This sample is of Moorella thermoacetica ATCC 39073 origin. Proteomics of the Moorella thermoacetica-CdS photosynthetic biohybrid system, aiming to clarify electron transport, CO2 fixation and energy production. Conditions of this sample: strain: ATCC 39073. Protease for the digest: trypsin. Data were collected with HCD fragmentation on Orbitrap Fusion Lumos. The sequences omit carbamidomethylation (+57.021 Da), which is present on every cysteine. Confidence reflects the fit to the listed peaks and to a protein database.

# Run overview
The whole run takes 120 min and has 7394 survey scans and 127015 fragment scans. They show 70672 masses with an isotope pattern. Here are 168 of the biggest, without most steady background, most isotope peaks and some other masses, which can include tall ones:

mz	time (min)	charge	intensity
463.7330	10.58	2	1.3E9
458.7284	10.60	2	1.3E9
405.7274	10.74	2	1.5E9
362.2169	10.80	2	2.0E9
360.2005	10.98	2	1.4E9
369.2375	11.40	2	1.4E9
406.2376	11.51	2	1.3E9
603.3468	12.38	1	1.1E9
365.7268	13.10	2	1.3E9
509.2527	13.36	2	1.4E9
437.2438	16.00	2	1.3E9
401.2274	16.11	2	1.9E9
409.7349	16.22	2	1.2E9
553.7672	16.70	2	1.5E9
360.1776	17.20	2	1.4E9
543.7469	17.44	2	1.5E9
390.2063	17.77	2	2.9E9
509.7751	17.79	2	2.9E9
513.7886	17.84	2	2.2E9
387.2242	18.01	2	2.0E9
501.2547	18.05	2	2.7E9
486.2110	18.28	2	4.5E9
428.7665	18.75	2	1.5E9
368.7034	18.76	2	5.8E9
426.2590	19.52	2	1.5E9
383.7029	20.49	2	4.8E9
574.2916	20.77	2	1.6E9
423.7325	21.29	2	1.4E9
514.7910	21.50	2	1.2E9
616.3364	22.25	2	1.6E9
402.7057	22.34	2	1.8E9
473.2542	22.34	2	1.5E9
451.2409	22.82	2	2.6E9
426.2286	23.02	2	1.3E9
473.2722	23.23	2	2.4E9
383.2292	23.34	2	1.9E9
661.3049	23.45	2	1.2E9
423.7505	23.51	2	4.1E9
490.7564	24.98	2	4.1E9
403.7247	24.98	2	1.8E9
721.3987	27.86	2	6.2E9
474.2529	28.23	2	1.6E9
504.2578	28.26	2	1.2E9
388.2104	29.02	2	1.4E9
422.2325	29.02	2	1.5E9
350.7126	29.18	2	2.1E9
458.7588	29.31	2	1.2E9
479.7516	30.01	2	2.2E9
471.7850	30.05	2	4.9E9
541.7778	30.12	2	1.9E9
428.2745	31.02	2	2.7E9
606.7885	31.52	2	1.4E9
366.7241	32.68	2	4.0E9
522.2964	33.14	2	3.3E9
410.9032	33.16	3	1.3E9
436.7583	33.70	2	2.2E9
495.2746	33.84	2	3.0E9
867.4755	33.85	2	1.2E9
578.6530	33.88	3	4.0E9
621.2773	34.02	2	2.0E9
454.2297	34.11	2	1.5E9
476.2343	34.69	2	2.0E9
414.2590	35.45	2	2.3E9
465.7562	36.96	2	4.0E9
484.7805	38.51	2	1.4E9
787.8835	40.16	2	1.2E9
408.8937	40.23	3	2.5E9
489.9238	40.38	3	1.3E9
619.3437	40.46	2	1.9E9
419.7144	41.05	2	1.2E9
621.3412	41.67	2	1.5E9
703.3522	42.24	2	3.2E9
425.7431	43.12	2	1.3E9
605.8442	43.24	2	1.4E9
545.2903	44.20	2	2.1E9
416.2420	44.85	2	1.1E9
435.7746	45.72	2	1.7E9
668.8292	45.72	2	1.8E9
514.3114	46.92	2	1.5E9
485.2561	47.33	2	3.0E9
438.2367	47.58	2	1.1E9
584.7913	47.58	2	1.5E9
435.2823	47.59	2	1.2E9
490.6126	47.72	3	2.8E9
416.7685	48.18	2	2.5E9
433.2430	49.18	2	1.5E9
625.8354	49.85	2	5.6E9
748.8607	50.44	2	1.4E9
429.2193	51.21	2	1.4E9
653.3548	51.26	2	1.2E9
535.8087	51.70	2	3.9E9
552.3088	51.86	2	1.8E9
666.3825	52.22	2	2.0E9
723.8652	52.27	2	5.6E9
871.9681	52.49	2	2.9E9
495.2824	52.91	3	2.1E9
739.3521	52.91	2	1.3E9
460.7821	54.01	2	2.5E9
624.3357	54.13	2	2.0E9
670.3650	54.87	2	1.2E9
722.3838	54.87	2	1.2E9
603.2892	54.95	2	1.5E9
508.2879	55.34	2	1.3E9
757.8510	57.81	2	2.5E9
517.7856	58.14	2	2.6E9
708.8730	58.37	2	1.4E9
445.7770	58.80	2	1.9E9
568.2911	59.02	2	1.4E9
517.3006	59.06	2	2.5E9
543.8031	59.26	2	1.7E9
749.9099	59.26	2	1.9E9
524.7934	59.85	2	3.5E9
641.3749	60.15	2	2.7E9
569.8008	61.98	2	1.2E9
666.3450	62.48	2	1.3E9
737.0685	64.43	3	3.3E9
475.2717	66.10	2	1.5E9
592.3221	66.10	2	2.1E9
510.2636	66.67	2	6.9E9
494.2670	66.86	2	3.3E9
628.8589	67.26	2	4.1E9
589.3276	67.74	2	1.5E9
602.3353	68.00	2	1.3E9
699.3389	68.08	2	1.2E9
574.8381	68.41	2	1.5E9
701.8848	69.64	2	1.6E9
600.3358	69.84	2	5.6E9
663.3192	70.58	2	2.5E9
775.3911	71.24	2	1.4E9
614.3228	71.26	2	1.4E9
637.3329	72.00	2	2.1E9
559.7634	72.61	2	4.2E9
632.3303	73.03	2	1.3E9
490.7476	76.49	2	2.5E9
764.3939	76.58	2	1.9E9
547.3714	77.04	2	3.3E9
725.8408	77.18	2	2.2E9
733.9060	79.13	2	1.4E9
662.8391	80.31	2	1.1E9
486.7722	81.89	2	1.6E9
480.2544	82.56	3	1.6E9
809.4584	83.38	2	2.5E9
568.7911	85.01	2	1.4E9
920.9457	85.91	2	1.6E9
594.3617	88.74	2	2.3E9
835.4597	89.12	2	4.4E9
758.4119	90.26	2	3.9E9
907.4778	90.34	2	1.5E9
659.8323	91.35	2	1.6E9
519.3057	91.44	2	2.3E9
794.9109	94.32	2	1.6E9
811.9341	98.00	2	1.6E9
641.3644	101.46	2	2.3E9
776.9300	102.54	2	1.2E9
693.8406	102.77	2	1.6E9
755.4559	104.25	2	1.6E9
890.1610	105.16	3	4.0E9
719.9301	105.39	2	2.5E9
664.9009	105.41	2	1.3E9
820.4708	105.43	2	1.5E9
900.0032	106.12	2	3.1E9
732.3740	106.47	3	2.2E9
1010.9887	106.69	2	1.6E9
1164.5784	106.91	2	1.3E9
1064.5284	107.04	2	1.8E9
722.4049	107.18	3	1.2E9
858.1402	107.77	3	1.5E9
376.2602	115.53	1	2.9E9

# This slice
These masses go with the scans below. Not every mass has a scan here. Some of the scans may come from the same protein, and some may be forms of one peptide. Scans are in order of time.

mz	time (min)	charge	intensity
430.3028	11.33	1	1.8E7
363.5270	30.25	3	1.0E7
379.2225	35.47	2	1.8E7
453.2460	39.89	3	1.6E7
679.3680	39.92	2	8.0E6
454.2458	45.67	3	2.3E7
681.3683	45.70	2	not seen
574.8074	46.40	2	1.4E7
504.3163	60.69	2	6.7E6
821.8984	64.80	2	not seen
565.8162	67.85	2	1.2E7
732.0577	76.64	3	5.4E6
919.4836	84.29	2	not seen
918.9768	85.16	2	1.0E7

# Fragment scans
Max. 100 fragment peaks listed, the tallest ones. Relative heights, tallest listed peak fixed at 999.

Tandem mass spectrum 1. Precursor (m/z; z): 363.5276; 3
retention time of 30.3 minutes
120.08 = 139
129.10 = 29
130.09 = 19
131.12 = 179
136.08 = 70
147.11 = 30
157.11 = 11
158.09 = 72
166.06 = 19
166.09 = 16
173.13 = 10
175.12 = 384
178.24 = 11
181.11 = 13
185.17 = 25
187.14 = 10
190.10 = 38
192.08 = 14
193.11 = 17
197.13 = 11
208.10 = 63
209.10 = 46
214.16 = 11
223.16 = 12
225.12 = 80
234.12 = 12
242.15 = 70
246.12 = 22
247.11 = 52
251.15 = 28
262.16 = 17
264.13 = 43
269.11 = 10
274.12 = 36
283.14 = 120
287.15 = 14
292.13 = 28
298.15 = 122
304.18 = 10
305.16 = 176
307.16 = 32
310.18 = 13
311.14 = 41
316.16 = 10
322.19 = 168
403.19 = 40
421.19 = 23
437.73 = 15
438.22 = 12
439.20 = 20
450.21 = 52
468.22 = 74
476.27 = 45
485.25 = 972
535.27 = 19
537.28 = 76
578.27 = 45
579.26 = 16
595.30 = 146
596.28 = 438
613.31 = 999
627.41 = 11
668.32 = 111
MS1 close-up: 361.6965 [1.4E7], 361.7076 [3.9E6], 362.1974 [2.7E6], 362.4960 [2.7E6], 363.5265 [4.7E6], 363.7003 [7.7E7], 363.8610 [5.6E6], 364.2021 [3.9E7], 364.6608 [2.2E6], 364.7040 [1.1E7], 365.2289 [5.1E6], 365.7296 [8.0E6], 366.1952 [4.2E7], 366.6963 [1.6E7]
Top candidate: VLAHMGFGTR
Probability: 99%
Alternative assignments: none in contention
Source protein: Pseudouridine synthase (Moth_1744, Q2RHP4)
Peak labels:
120.08	imm. F
157.11	y1-H2O
158.09	y1-NH3
175.12	y1
185.17	a2
305.16	b6++
316.16	y3-NH3
403.19	y7++
537.28	y5
668.32	y6

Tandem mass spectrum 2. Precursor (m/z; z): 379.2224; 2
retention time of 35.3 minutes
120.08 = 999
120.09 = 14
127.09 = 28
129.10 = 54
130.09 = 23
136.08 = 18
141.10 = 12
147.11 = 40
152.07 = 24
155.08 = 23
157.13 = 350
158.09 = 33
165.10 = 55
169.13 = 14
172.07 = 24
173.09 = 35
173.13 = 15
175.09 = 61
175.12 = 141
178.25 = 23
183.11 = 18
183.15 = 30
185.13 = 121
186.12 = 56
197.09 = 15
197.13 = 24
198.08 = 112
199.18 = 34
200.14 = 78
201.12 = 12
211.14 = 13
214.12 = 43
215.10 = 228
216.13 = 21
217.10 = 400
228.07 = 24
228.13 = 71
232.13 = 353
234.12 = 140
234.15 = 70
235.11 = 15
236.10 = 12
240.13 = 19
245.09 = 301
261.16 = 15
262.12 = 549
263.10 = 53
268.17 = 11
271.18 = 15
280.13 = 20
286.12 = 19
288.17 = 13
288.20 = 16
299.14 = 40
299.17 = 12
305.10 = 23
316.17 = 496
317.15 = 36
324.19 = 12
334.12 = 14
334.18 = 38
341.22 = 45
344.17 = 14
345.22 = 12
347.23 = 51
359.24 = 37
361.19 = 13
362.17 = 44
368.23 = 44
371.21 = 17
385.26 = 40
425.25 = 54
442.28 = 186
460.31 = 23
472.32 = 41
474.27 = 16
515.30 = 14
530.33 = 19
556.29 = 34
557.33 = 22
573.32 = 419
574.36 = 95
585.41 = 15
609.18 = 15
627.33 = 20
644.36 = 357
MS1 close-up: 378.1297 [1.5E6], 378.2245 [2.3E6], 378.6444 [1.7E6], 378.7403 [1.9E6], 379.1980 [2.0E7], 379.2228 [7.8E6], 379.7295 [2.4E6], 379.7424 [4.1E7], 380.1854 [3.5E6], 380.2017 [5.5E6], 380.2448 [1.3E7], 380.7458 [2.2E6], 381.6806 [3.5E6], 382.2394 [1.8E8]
Top candidate: IAMGPLR
Probability: 99%
Alternative assignments: none in contention
Source protein: Pseudouridine synthase (Moth_1744, Q2RHP4)
Peak labels:
157.13	a2
158.09	y1-NH3
175.12	y1
185.13	b2
268.17	int(GPL)
271.18	y2-NH3
286.12	int(MGP)
288.20	y2
316.17	b3
368.23	y3-NH3
385.26	y3
425.25	y4-NH3
442.28	y4
573.32	y5
627.33	y6-NH3
644.36	y6
Probably co-isolated: AINLLSK (2+), giving y1 147.11, y2 234.15, b3 299.17, y3 347.23, y4 460.31, y5 574.36

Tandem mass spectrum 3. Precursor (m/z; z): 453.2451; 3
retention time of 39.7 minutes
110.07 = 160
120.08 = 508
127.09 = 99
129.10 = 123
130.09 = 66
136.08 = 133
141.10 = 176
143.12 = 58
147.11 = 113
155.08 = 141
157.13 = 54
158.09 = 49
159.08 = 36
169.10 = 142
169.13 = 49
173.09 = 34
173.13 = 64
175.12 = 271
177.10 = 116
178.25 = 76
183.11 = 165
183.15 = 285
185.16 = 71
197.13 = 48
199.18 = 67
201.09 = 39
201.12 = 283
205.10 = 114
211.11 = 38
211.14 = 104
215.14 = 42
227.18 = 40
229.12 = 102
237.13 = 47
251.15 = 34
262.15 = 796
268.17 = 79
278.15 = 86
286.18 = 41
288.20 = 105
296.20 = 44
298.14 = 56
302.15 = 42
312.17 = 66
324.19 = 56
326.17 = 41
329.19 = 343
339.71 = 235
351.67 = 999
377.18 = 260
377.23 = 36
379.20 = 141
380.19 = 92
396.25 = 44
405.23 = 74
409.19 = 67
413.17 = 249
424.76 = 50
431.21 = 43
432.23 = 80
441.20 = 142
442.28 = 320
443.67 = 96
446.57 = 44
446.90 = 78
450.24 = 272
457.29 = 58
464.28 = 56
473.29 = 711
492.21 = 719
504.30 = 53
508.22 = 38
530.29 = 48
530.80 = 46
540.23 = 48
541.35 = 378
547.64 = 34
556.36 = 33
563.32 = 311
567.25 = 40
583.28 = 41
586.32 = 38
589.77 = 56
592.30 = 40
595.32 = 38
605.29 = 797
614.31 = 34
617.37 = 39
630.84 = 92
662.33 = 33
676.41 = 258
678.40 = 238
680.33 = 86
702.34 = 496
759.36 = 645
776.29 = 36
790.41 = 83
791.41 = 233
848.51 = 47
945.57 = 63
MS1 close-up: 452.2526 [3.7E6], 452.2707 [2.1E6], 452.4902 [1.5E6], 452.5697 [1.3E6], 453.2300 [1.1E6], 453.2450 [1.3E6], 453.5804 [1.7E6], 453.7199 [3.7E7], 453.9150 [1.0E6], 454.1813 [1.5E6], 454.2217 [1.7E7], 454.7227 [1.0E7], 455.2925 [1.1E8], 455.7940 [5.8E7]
Top candidate: PAEDPGLHVIPGR
Probability: 99%
Alternative assignments: none in contention
Source protein: Pseudouridine synthase (Moth_1744, Q2RHP4)
Peak labels:
110.07	imm. H
141.10	a2
158.09	y1-NH3
169.10	b2
175.12	y1
268.17	int(PGL)
298.14	b3
312.17	y3-NH3
329.19	y3
339.71	y6++
396.25	y7++
405.23	int(PGLH)
409.19	b8++
413.17	b4
424.76	y8++
442.28	y4
473.29	y9++
492.21	b5-H2O
504.30	int(PGLHV)
530.80	y10++
541.35	y5
567.25	b6
586.32	y11-H2O++
595.32	y11++
617.37	int(PGLHVI)
630.84	y12++
678.40	y6
680.33	b7
848.51	y8
945.57	y9

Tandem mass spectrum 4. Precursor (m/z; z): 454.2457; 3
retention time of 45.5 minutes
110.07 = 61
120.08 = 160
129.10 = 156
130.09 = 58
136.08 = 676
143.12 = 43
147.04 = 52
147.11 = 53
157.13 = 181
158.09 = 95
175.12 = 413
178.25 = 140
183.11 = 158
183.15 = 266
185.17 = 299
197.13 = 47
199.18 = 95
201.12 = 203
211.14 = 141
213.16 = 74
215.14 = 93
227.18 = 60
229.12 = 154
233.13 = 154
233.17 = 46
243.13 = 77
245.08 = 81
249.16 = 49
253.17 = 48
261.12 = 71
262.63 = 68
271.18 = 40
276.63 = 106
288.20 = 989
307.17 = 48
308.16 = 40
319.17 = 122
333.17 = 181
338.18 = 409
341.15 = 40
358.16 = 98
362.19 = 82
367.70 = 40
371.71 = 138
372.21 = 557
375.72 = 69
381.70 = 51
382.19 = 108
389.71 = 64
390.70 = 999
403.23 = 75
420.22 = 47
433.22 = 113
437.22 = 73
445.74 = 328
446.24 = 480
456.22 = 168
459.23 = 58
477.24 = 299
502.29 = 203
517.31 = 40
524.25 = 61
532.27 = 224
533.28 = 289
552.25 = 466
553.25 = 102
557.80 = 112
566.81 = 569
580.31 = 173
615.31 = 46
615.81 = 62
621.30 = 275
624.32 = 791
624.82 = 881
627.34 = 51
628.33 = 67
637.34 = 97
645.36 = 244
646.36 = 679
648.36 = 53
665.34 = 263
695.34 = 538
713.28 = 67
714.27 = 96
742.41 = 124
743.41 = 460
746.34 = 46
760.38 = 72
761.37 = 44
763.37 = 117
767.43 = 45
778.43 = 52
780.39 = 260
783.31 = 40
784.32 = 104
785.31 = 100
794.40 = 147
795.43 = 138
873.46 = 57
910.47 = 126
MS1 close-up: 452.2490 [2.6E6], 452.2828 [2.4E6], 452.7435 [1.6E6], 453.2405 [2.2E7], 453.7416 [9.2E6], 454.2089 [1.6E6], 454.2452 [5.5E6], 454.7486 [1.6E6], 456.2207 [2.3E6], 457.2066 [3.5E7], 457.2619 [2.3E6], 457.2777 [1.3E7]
Top candidate: LDELLRPGEYR
Probability: 99%
Alternative assignments: none in contention
Source protein: Pseudouridine synthase (Moth_1744, Q2RHP4)
Peak labels:
136.08	imm. Y
158.09	y1-NH3
175.12	y1
201.12	a2
229.12	b2
338.18	y2
358.16	b3
445.74	y7++
502.29	y8++
557.80	y9-H2O++
566.81	y9++
615.31	y10-H2O++
615.81	y10-NH3++
621.30	y5
624.32	y10++
624.82	y10++ iso1
760.38	y6-NH3
873.46	y7-NH3
Probably co-isolated: YPLEDIR (2+), giving b2 261.12, y2 288.20, y3 403.23, y4 532.27, y5 645.36, y6 742.41

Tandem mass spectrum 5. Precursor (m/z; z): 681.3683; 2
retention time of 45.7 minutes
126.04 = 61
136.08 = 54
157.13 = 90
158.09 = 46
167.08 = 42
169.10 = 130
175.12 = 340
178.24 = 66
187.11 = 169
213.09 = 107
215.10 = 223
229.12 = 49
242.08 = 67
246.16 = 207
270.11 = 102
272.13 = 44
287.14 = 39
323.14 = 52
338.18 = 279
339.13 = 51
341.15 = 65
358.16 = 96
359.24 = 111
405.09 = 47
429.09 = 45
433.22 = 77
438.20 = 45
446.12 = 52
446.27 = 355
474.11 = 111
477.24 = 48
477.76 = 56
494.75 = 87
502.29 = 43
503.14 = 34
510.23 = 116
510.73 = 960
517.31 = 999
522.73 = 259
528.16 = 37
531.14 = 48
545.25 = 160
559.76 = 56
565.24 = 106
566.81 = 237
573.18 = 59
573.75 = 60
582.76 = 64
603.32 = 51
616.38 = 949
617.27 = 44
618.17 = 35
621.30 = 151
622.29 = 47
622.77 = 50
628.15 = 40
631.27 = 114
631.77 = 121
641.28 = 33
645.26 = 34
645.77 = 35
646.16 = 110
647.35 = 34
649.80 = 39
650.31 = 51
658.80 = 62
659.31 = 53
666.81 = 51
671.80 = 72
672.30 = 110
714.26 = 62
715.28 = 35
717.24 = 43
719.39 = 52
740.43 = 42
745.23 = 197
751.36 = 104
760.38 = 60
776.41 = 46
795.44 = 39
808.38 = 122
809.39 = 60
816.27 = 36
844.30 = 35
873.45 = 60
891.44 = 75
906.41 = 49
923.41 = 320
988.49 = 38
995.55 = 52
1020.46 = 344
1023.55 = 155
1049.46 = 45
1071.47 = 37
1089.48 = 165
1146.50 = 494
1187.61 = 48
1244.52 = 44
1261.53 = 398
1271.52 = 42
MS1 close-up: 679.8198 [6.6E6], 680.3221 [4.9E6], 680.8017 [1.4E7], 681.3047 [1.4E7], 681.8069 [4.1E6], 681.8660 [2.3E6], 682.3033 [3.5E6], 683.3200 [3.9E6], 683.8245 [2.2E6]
Top candidate: LDELLRPGEYR at M+1
Probability: 60%
Alternative assignments: none in contention
Source protein: Pseudouridine synthase (Moth_1744, Q2RHP4), if the peptide is right
Peak labels:
136.08	imm. Y
158.09	y1-NH3
175.12	y1
229.12	b2
338.18	y2
358.16	b3
502.29	y8++
566.81	y9++
621.30	y5
740.43	b6
760.38	y6-NH3
873.45	y7-NH3
995.55	a9
1023.55	b9

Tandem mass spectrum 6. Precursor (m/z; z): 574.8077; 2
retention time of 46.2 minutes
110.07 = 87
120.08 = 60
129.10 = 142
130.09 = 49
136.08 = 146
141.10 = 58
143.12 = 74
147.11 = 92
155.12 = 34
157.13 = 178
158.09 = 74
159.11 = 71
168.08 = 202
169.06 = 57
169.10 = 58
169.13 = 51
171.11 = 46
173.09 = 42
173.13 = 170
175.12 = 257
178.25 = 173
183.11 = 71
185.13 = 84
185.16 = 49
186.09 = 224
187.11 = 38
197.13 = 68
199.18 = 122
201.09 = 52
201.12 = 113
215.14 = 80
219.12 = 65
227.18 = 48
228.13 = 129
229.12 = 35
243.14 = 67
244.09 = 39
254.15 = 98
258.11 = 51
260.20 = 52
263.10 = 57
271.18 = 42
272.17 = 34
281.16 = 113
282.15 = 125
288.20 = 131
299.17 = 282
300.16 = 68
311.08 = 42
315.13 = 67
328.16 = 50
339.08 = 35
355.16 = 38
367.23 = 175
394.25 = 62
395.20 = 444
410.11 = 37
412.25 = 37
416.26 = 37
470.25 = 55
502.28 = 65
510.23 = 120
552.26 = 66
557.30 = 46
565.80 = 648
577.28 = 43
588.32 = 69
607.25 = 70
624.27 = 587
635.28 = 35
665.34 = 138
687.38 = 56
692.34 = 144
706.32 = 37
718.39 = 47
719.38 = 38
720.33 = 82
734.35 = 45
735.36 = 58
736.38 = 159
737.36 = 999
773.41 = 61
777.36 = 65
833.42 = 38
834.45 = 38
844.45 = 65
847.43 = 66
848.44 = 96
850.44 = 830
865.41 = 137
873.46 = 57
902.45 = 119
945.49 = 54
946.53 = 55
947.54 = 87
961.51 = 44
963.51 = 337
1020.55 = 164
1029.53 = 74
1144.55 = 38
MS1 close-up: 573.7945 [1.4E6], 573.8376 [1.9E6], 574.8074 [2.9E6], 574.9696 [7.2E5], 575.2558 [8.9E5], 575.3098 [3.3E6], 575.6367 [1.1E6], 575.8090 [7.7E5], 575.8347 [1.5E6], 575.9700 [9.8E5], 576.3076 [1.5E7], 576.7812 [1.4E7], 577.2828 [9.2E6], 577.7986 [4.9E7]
Top candidate: QGIILNDGYR
Probability: 99%
Alternative assignments: none in contention
Source protein: Pseudouridine synthase (Moth_1744, Q2RHP4)
Peak labels:
136.08	imm. Y
143.12	int(GI-CO)
158.09	a2
168.08	b2-H2O
169.06	b2-NH3
171.11	int(GI)
175.12	y1
186.09	b2
199.18	int(II-CO)
227.18	int(II)
228.13	int(LN)
271.18	a3
281.16	b3-H2O
282.15	b3-NH3
299.17	b3
394.25	b4-H2O
395.20	y3
412.25	b4
510.23	y4
565.80	precursor-H2O++
607.25	y5-NH3
624.27	y5
720.33	y6-NH3
737.36	y6
833.42	y7-NH3
850.44	y7
1020.55	y9
Probably co-isolated: AEGLAEAMEAR (2+), giving b2 201.09, b3 258.11, y5 577.28, y6 706.32, y7 777.36

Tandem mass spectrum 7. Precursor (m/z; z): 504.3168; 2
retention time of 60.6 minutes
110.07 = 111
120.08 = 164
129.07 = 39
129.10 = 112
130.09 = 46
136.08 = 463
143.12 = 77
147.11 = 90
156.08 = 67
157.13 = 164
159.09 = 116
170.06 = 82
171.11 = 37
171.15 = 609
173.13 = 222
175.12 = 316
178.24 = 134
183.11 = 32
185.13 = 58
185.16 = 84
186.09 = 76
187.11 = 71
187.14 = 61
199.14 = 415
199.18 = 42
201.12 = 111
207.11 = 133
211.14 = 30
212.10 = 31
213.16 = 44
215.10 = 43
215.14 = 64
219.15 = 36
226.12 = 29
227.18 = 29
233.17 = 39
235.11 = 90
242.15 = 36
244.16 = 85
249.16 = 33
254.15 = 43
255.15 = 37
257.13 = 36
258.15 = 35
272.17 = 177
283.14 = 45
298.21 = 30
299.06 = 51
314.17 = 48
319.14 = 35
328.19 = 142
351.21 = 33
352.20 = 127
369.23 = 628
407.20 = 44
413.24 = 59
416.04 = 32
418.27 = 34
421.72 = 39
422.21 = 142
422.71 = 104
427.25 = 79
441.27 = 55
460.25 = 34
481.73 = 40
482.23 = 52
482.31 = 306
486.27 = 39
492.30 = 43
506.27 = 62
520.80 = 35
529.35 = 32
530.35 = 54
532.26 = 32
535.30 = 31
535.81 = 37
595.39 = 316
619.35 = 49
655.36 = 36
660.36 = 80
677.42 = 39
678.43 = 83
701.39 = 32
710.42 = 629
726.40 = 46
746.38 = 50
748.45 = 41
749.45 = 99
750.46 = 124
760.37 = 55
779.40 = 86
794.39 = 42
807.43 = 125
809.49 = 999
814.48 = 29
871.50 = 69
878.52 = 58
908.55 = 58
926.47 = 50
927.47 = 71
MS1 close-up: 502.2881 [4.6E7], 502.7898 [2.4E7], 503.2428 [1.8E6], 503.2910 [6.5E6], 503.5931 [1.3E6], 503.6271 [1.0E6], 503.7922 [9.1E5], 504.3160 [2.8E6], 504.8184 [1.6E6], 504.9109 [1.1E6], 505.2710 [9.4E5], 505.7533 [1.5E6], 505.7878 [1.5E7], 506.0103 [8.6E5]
Top candidate: VVVDLLPPR
Probability: 99%
Alternative assignments: none in contention
Source protein: Pseudouridine synthase (Moth_1744, Q2RHP4)
Peak labels:
171.15	a2
175.12	y1
187.11	int(VD-CO)
199.14	b2
199.18	int(LL-CO)
211.14	int(LP)
215.10	int(VD)
227.18	int(LL)
255.15	y2-NH3
272.17	y2
298.21	b3
314.17	int(VVD)
328.19	int(VDL)
351.21	y3-H2O
352.20	y3-NH3
369.23	y3
413.24	b4
427.25	int(VVDL)
441.27	int(VDLL)
482.31	y4
595.39	y5
710.42	y6
809.49	y7
908.55	y8

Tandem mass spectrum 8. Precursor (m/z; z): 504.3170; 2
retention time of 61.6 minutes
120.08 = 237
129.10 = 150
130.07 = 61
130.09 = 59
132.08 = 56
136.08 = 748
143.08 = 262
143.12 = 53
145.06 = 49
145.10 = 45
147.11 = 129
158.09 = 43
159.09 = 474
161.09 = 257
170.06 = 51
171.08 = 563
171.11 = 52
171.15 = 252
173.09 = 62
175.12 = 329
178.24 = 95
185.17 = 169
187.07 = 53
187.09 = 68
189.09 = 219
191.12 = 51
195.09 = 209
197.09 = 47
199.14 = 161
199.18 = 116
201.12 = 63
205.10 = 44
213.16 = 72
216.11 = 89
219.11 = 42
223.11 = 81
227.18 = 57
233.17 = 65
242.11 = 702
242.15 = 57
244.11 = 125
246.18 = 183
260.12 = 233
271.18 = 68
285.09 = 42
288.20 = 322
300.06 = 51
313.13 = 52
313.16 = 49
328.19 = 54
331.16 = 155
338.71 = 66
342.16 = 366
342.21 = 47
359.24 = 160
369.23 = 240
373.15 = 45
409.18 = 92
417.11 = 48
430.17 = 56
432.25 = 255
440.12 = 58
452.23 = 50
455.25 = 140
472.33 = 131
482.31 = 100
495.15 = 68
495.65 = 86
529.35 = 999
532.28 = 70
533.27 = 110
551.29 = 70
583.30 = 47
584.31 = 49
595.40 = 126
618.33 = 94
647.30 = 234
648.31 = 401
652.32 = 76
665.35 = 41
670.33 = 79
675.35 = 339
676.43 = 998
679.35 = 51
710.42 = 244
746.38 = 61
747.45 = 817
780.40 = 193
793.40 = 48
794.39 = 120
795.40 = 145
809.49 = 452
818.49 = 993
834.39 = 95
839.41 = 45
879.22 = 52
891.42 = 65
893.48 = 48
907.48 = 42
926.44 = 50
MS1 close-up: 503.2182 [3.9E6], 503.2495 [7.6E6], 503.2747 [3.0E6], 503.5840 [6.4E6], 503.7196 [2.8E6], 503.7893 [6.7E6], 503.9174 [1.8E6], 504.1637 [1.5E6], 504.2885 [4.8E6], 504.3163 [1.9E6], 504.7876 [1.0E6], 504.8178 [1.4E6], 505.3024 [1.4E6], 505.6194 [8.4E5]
Same precursor as scan 7. Recurring here: scan 7's b2, y1, y3, y4, y5, y6 and y7.
Top candidate: VVVDLLPPR
Probability: 90%
Alternative assignments: none in contention
Source protein: Pseudouridine synthase (Moth_1744, Q2RHP4)
Peak labels:
158.09	y1-NH3
171.15	a2
175.12	y1
199.14	b2
369.23	y3
482.31	y4
595.40	y5
710.42	y6
809.49	y7
Probably co-isolated: GHFLQSYGWGEVK (3+), giving y1 147.11, b2 195.09, y2 246.18, b3 342.16, y4 432.25, b5 583.30, y5 618.33, b6 670.33, y6 675.35

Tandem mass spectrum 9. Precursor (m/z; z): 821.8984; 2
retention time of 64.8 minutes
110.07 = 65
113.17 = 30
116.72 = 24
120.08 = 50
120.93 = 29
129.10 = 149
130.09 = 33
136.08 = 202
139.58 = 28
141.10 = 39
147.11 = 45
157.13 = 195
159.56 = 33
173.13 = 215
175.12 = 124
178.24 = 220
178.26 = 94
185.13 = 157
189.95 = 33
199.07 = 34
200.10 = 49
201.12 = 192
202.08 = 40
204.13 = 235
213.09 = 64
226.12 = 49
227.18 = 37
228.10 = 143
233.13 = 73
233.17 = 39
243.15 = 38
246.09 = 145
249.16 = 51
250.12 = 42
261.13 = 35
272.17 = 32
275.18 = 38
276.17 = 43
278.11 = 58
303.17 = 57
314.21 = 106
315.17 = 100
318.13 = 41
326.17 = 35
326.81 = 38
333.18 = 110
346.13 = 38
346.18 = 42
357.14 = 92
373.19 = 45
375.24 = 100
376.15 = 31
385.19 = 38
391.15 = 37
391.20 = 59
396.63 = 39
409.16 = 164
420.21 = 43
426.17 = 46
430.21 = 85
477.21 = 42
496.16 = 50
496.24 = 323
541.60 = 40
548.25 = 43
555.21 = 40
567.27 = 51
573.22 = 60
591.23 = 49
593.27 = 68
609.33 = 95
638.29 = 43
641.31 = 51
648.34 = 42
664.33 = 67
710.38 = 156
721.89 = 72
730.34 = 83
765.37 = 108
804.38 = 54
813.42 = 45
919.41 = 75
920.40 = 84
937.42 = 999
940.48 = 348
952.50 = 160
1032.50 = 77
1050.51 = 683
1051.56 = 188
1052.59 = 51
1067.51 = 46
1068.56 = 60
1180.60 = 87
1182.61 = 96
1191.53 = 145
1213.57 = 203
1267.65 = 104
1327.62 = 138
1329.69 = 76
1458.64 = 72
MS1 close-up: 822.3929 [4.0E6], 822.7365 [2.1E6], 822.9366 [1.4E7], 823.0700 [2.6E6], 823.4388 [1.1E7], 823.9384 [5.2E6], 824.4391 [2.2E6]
Top candidate: SGTESEVELTIYEGK at M+1
Probability: 99%
Alternative assignments: none in contention
Source protein: Pseudouridine synthase (Moth_1744, Q2RHP4)
Peak labels:
129.10	y1-H2O
130.09	y1-NH3
136.08	imm. Y
147.11	y1
204.13	y2
228.10	b3-H2O
315.17	y3-H2O
318.13	int(TES)
333.18	y3
357.14	b4-H2O
496.24	y4
573.22	b6-H2O
591.23	b6
609.33	y5
710.38	y6
952.50	y8
1051.56	y9
1180.60	y10
1267.65	y11

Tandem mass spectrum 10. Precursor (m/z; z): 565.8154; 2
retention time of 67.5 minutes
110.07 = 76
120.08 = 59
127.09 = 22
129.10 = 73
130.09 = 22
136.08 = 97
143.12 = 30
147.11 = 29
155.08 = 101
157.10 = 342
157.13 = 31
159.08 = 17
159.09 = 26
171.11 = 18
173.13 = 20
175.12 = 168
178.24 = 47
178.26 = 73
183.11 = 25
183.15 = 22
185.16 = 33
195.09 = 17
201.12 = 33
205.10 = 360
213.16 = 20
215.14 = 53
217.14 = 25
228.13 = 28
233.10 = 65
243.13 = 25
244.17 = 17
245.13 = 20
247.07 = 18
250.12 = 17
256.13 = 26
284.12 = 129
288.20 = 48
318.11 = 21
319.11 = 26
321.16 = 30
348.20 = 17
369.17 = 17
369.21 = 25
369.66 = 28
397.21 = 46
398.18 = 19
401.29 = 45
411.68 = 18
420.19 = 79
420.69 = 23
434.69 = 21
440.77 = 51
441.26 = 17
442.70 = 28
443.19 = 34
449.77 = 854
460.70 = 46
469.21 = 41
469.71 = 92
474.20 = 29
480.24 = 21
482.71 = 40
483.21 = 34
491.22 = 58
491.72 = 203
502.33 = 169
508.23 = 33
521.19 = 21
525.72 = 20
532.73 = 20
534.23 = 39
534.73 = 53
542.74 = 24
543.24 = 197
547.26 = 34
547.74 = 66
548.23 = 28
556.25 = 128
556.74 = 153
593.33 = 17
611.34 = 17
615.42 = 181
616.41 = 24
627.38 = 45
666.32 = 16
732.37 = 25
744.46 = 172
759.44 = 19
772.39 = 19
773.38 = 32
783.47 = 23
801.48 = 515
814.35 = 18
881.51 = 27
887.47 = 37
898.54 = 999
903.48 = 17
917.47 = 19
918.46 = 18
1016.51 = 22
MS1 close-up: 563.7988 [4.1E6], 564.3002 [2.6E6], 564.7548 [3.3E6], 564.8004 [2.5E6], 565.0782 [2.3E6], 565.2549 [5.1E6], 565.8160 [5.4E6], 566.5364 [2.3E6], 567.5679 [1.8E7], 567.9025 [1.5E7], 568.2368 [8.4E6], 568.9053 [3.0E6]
Top candidate: TMPGELTILR
Probability: 99%
Alternative assignments: none in contention
Source protein: Pseudouridine synthase (Moth_1744, Q2RHP4)
Peak labels:
127.09	int(PG-CO)
155.08	int(PG)
175.12	y1
205.10	a2
215.14	int(LT)
233.10	b2
243.13	int(EL)
284.12	int(PGE)
288.20	y2
397.21	int(PGEL)
401.29	y3
440.77	y8-H2O++
441.26	y8-NH3++
449.77	y8++
502.33	y4
611.34	int(PGELTI)
615.42	y5
744.46	y6
783.47	y7-H2O
801.48	y7
881.51	y8-NH3
898.54	y8

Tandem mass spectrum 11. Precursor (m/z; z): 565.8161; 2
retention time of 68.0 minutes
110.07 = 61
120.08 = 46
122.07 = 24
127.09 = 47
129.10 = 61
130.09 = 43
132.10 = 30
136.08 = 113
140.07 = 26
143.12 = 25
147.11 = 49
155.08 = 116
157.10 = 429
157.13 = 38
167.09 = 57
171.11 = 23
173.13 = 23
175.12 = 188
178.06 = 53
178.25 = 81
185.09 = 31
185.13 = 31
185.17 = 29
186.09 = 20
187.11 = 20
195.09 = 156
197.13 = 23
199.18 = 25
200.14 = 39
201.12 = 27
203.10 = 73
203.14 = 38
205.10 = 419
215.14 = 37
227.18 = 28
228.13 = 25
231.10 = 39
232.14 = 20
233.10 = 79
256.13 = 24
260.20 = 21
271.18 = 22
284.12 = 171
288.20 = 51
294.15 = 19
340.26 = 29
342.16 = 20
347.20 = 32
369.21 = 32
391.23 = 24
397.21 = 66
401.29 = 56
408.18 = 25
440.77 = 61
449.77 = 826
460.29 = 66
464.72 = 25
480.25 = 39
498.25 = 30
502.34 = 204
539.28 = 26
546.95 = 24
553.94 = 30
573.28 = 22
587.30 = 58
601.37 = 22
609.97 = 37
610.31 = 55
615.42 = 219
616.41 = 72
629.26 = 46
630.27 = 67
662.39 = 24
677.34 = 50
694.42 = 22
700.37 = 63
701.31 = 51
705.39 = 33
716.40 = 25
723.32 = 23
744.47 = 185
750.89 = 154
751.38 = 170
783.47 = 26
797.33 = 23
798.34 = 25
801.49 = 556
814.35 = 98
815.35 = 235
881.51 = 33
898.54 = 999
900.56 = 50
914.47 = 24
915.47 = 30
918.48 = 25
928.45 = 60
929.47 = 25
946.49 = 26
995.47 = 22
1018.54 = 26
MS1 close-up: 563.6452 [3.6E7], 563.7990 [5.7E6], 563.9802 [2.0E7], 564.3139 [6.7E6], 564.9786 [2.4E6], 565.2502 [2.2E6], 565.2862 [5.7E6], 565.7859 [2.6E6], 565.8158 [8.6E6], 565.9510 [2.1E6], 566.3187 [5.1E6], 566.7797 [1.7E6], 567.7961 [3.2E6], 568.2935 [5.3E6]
Same precursor as scan 10 and at about the same time. The peaks in common include scan 10's y2, y3, y4, y5, y6, y7, y8 and y8++.
Top candidate: TMPGELTILR
Probability: 99%
Alternative assignments: none in contention
Source protein: Pseudouridine synthase (Moth_1744, Q2RHP4)
Peak labels:
127.09	int(PG-CO)
155.08	int(PG)
175.12	y1
197.13	int(LT-H2O)
199.18	int(IL-CO)
205.10	a2
215.14	int(LT)
227.18	int(IL)
233.10	b2
271.18	y2-NH3
284.12	int(PGE)
288.20	y2
397.21	int(PGEL)
401.29	y3
440.77	y8-H2O++
449.77	y8++
502.34	y4
615.42	y5
744.47	y6
801.49	y7
881.51	y8-NH3
898.54	y8

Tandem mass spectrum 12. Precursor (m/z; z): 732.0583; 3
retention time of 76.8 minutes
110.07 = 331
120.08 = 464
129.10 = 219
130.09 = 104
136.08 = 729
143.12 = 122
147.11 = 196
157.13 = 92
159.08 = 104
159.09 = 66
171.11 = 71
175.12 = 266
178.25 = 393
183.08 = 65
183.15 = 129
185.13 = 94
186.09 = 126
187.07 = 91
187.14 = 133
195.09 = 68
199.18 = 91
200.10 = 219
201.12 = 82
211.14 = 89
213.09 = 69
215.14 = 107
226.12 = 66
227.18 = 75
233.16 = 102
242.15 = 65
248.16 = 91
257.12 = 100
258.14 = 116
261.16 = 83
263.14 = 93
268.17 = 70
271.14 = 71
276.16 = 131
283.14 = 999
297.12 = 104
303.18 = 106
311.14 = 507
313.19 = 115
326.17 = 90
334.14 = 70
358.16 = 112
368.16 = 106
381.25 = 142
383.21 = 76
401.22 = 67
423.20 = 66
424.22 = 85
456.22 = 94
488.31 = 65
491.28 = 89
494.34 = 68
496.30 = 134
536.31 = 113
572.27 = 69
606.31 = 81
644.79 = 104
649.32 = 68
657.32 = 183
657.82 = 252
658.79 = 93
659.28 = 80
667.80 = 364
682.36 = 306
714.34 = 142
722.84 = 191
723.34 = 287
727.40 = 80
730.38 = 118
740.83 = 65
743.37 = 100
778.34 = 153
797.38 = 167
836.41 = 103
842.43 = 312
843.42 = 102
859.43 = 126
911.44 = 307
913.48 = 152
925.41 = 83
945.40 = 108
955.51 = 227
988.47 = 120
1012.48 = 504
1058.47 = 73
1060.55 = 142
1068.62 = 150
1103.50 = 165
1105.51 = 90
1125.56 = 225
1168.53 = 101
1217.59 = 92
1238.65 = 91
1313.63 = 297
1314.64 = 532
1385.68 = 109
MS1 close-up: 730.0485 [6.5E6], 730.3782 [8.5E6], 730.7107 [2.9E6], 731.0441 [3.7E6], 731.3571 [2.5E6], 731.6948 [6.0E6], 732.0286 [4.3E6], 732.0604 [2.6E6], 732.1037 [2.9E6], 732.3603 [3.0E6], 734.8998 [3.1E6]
Top candidate: LDKDAEGLLLLTNDGELAHR at M+1
Probability: 99%
Alternative assignments: none in contention
Source protein: Pseudouridine synthase (Moth_1744, Q2RHP4)
Peak labels:
110.07	imm. H
175.12	y1
201.12	a2
263.14	b5-H2O++
383.21	y3
456.22	y8++
496.30	y4
682.36	y6
797.38	y7
842.43	b8
911.44	y8
955.51	b9
1012.48	y9
1125.56	y10
1238.65	y11

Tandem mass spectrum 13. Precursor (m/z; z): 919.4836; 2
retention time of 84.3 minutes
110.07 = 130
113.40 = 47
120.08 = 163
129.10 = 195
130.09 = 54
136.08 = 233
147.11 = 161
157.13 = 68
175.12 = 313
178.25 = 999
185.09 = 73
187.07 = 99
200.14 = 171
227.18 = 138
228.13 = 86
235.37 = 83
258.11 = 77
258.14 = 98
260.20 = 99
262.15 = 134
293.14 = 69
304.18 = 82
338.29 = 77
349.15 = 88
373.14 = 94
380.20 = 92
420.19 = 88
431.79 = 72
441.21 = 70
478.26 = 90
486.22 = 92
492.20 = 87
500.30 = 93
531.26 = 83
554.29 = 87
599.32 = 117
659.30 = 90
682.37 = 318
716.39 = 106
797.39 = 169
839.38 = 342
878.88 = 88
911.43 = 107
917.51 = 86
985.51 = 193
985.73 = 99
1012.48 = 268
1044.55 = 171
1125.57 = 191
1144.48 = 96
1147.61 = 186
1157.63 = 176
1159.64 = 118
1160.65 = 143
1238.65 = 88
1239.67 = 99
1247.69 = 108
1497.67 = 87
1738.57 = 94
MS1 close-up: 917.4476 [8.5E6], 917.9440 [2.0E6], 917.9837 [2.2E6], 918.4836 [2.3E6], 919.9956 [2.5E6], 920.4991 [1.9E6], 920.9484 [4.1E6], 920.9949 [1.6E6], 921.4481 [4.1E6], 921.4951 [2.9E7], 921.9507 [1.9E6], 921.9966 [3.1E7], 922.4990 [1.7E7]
Top candidate: DAEGLLLLTNDGELAHR at M+1
Probability: 99%
Alternative assignments: none in contention
Source protein: Pseudouridine synthase (Moth_1744, Q2RHP4)
Peak labels:
110.07	imm. H
175.12	y1
187.07	b2
258.11	int(AEG)
373.14	b4
486.22	b5
554.29	y10-H2O++
682.37	y6
797.39	y7
911.43	y8
1012.48	y9
1125.57	y10
1238.65	y11

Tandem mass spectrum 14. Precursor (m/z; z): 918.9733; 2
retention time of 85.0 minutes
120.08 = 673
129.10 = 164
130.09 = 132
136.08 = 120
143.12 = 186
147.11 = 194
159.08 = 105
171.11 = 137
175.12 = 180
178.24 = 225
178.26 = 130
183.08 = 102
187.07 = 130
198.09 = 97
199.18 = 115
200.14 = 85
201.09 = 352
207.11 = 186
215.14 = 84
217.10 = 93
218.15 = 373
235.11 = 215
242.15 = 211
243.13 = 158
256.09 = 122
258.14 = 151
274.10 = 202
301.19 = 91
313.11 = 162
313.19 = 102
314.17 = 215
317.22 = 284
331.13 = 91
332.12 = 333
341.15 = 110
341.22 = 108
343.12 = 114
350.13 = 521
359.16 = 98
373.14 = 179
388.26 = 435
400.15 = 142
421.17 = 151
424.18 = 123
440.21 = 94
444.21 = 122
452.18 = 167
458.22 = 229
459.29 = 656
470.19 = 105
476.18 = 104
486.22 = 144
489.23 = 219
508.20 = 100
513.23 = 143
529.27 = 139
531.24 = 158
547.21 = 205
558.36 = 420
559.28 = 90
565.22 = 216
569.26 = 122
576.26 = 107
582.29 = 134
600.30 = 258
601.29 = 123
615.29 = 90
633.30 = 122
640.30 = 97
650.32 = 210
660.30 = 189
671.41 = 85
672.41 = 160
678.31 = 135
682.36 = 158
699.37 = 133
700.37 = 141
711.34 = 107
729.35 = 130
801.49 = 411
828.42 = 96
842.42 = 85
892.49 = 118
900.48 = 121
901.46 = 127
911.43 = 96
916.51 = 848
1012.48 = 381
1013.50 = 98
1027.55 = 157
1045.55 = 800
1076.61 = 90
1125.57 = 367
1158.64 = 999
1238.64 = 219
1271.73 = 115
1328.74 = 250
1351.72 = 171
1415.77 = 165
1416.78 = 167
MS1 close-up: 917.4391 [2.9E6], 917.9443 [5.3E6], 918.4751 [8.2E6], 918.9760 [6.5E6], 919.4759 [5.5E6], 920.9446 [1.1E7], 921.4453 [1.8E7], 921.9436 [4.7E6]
Top candidate: DAEGLLLLTNDGELAHR
Probability: 90%
Alternative assignments: none in contention
Source protein: Pseudouridine synthase (Moth_1744, Q2RHP4)
Peak labels:
159.08	a2
175.12	y1
187.07	b2
373.14	b4
458.22	a5
486.22	b5
682.36	y6
911.43	y8
1012.48	y9
1125.57	y10
1238.64	y11
1351.72	y12

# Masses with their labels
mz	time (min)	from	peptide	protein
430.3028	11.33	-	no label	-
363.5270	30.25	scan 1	VLAHMGFGTR	Pseudouridine synthase (Q2RHP4)
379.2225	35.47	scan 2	IAMGPLR	Pseudouridine synthase (Q2RHP4)
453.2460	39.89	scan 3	PAEDPGLHVIPGR	Pseudouridine synthase (Q2RHP4)
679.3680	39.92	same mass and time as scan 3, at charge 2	PAEDPGLHVIPGR	Pseudouridine synthase (Q2RHP4)
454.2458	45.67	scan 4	LDELLRPGEYR	Pseudouridine synthase (Q2RHP4)
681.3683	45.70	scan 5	LDELLRPGEYR at M+1 (uncertain)	Pseudouridine synthase (Q2RHP4), if the peptide is right
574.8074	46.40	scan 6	QGIILNDGYR	Pseudouridine synthase (Q2RHP4)
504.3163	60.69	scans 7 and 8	VVVDLLPPR	Pseudouridine synthase (Q2RHP4)
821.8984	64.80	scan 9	SGTESEVELTIYEGK at M+1	Pseudouridine synthase (Q2RHP4)
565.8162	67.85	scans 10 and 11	TMPGELTILR	Pseudouridine synthase (Q2RHP4)
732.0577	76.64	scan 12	LDKDAEGLLLLTNDGELAHR at M+1	Pseudouridine synthase (Q2RHP4)
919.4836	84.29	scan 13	DAEGLLLLTNDGELAHR at M+1	Pseudouridine synthase (Q2RHP4)
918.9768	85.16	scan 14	DAEGLLLLTNDGELAHR	Pseudouridine synthase (Q2RHP4)

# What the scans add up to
- Scans 1, 2, 3, 4, 6, 7, 8, 9, 10, 11, 12, 13 and 14: 10 peptides of Pseudouridine synthase (Moth_1744, Q2RHP4). These scans cover residues 12-21, 39-51, 88-96, 108-127, 157-191 and 212-229 of its 243 residues. Scan 5 may belong here too.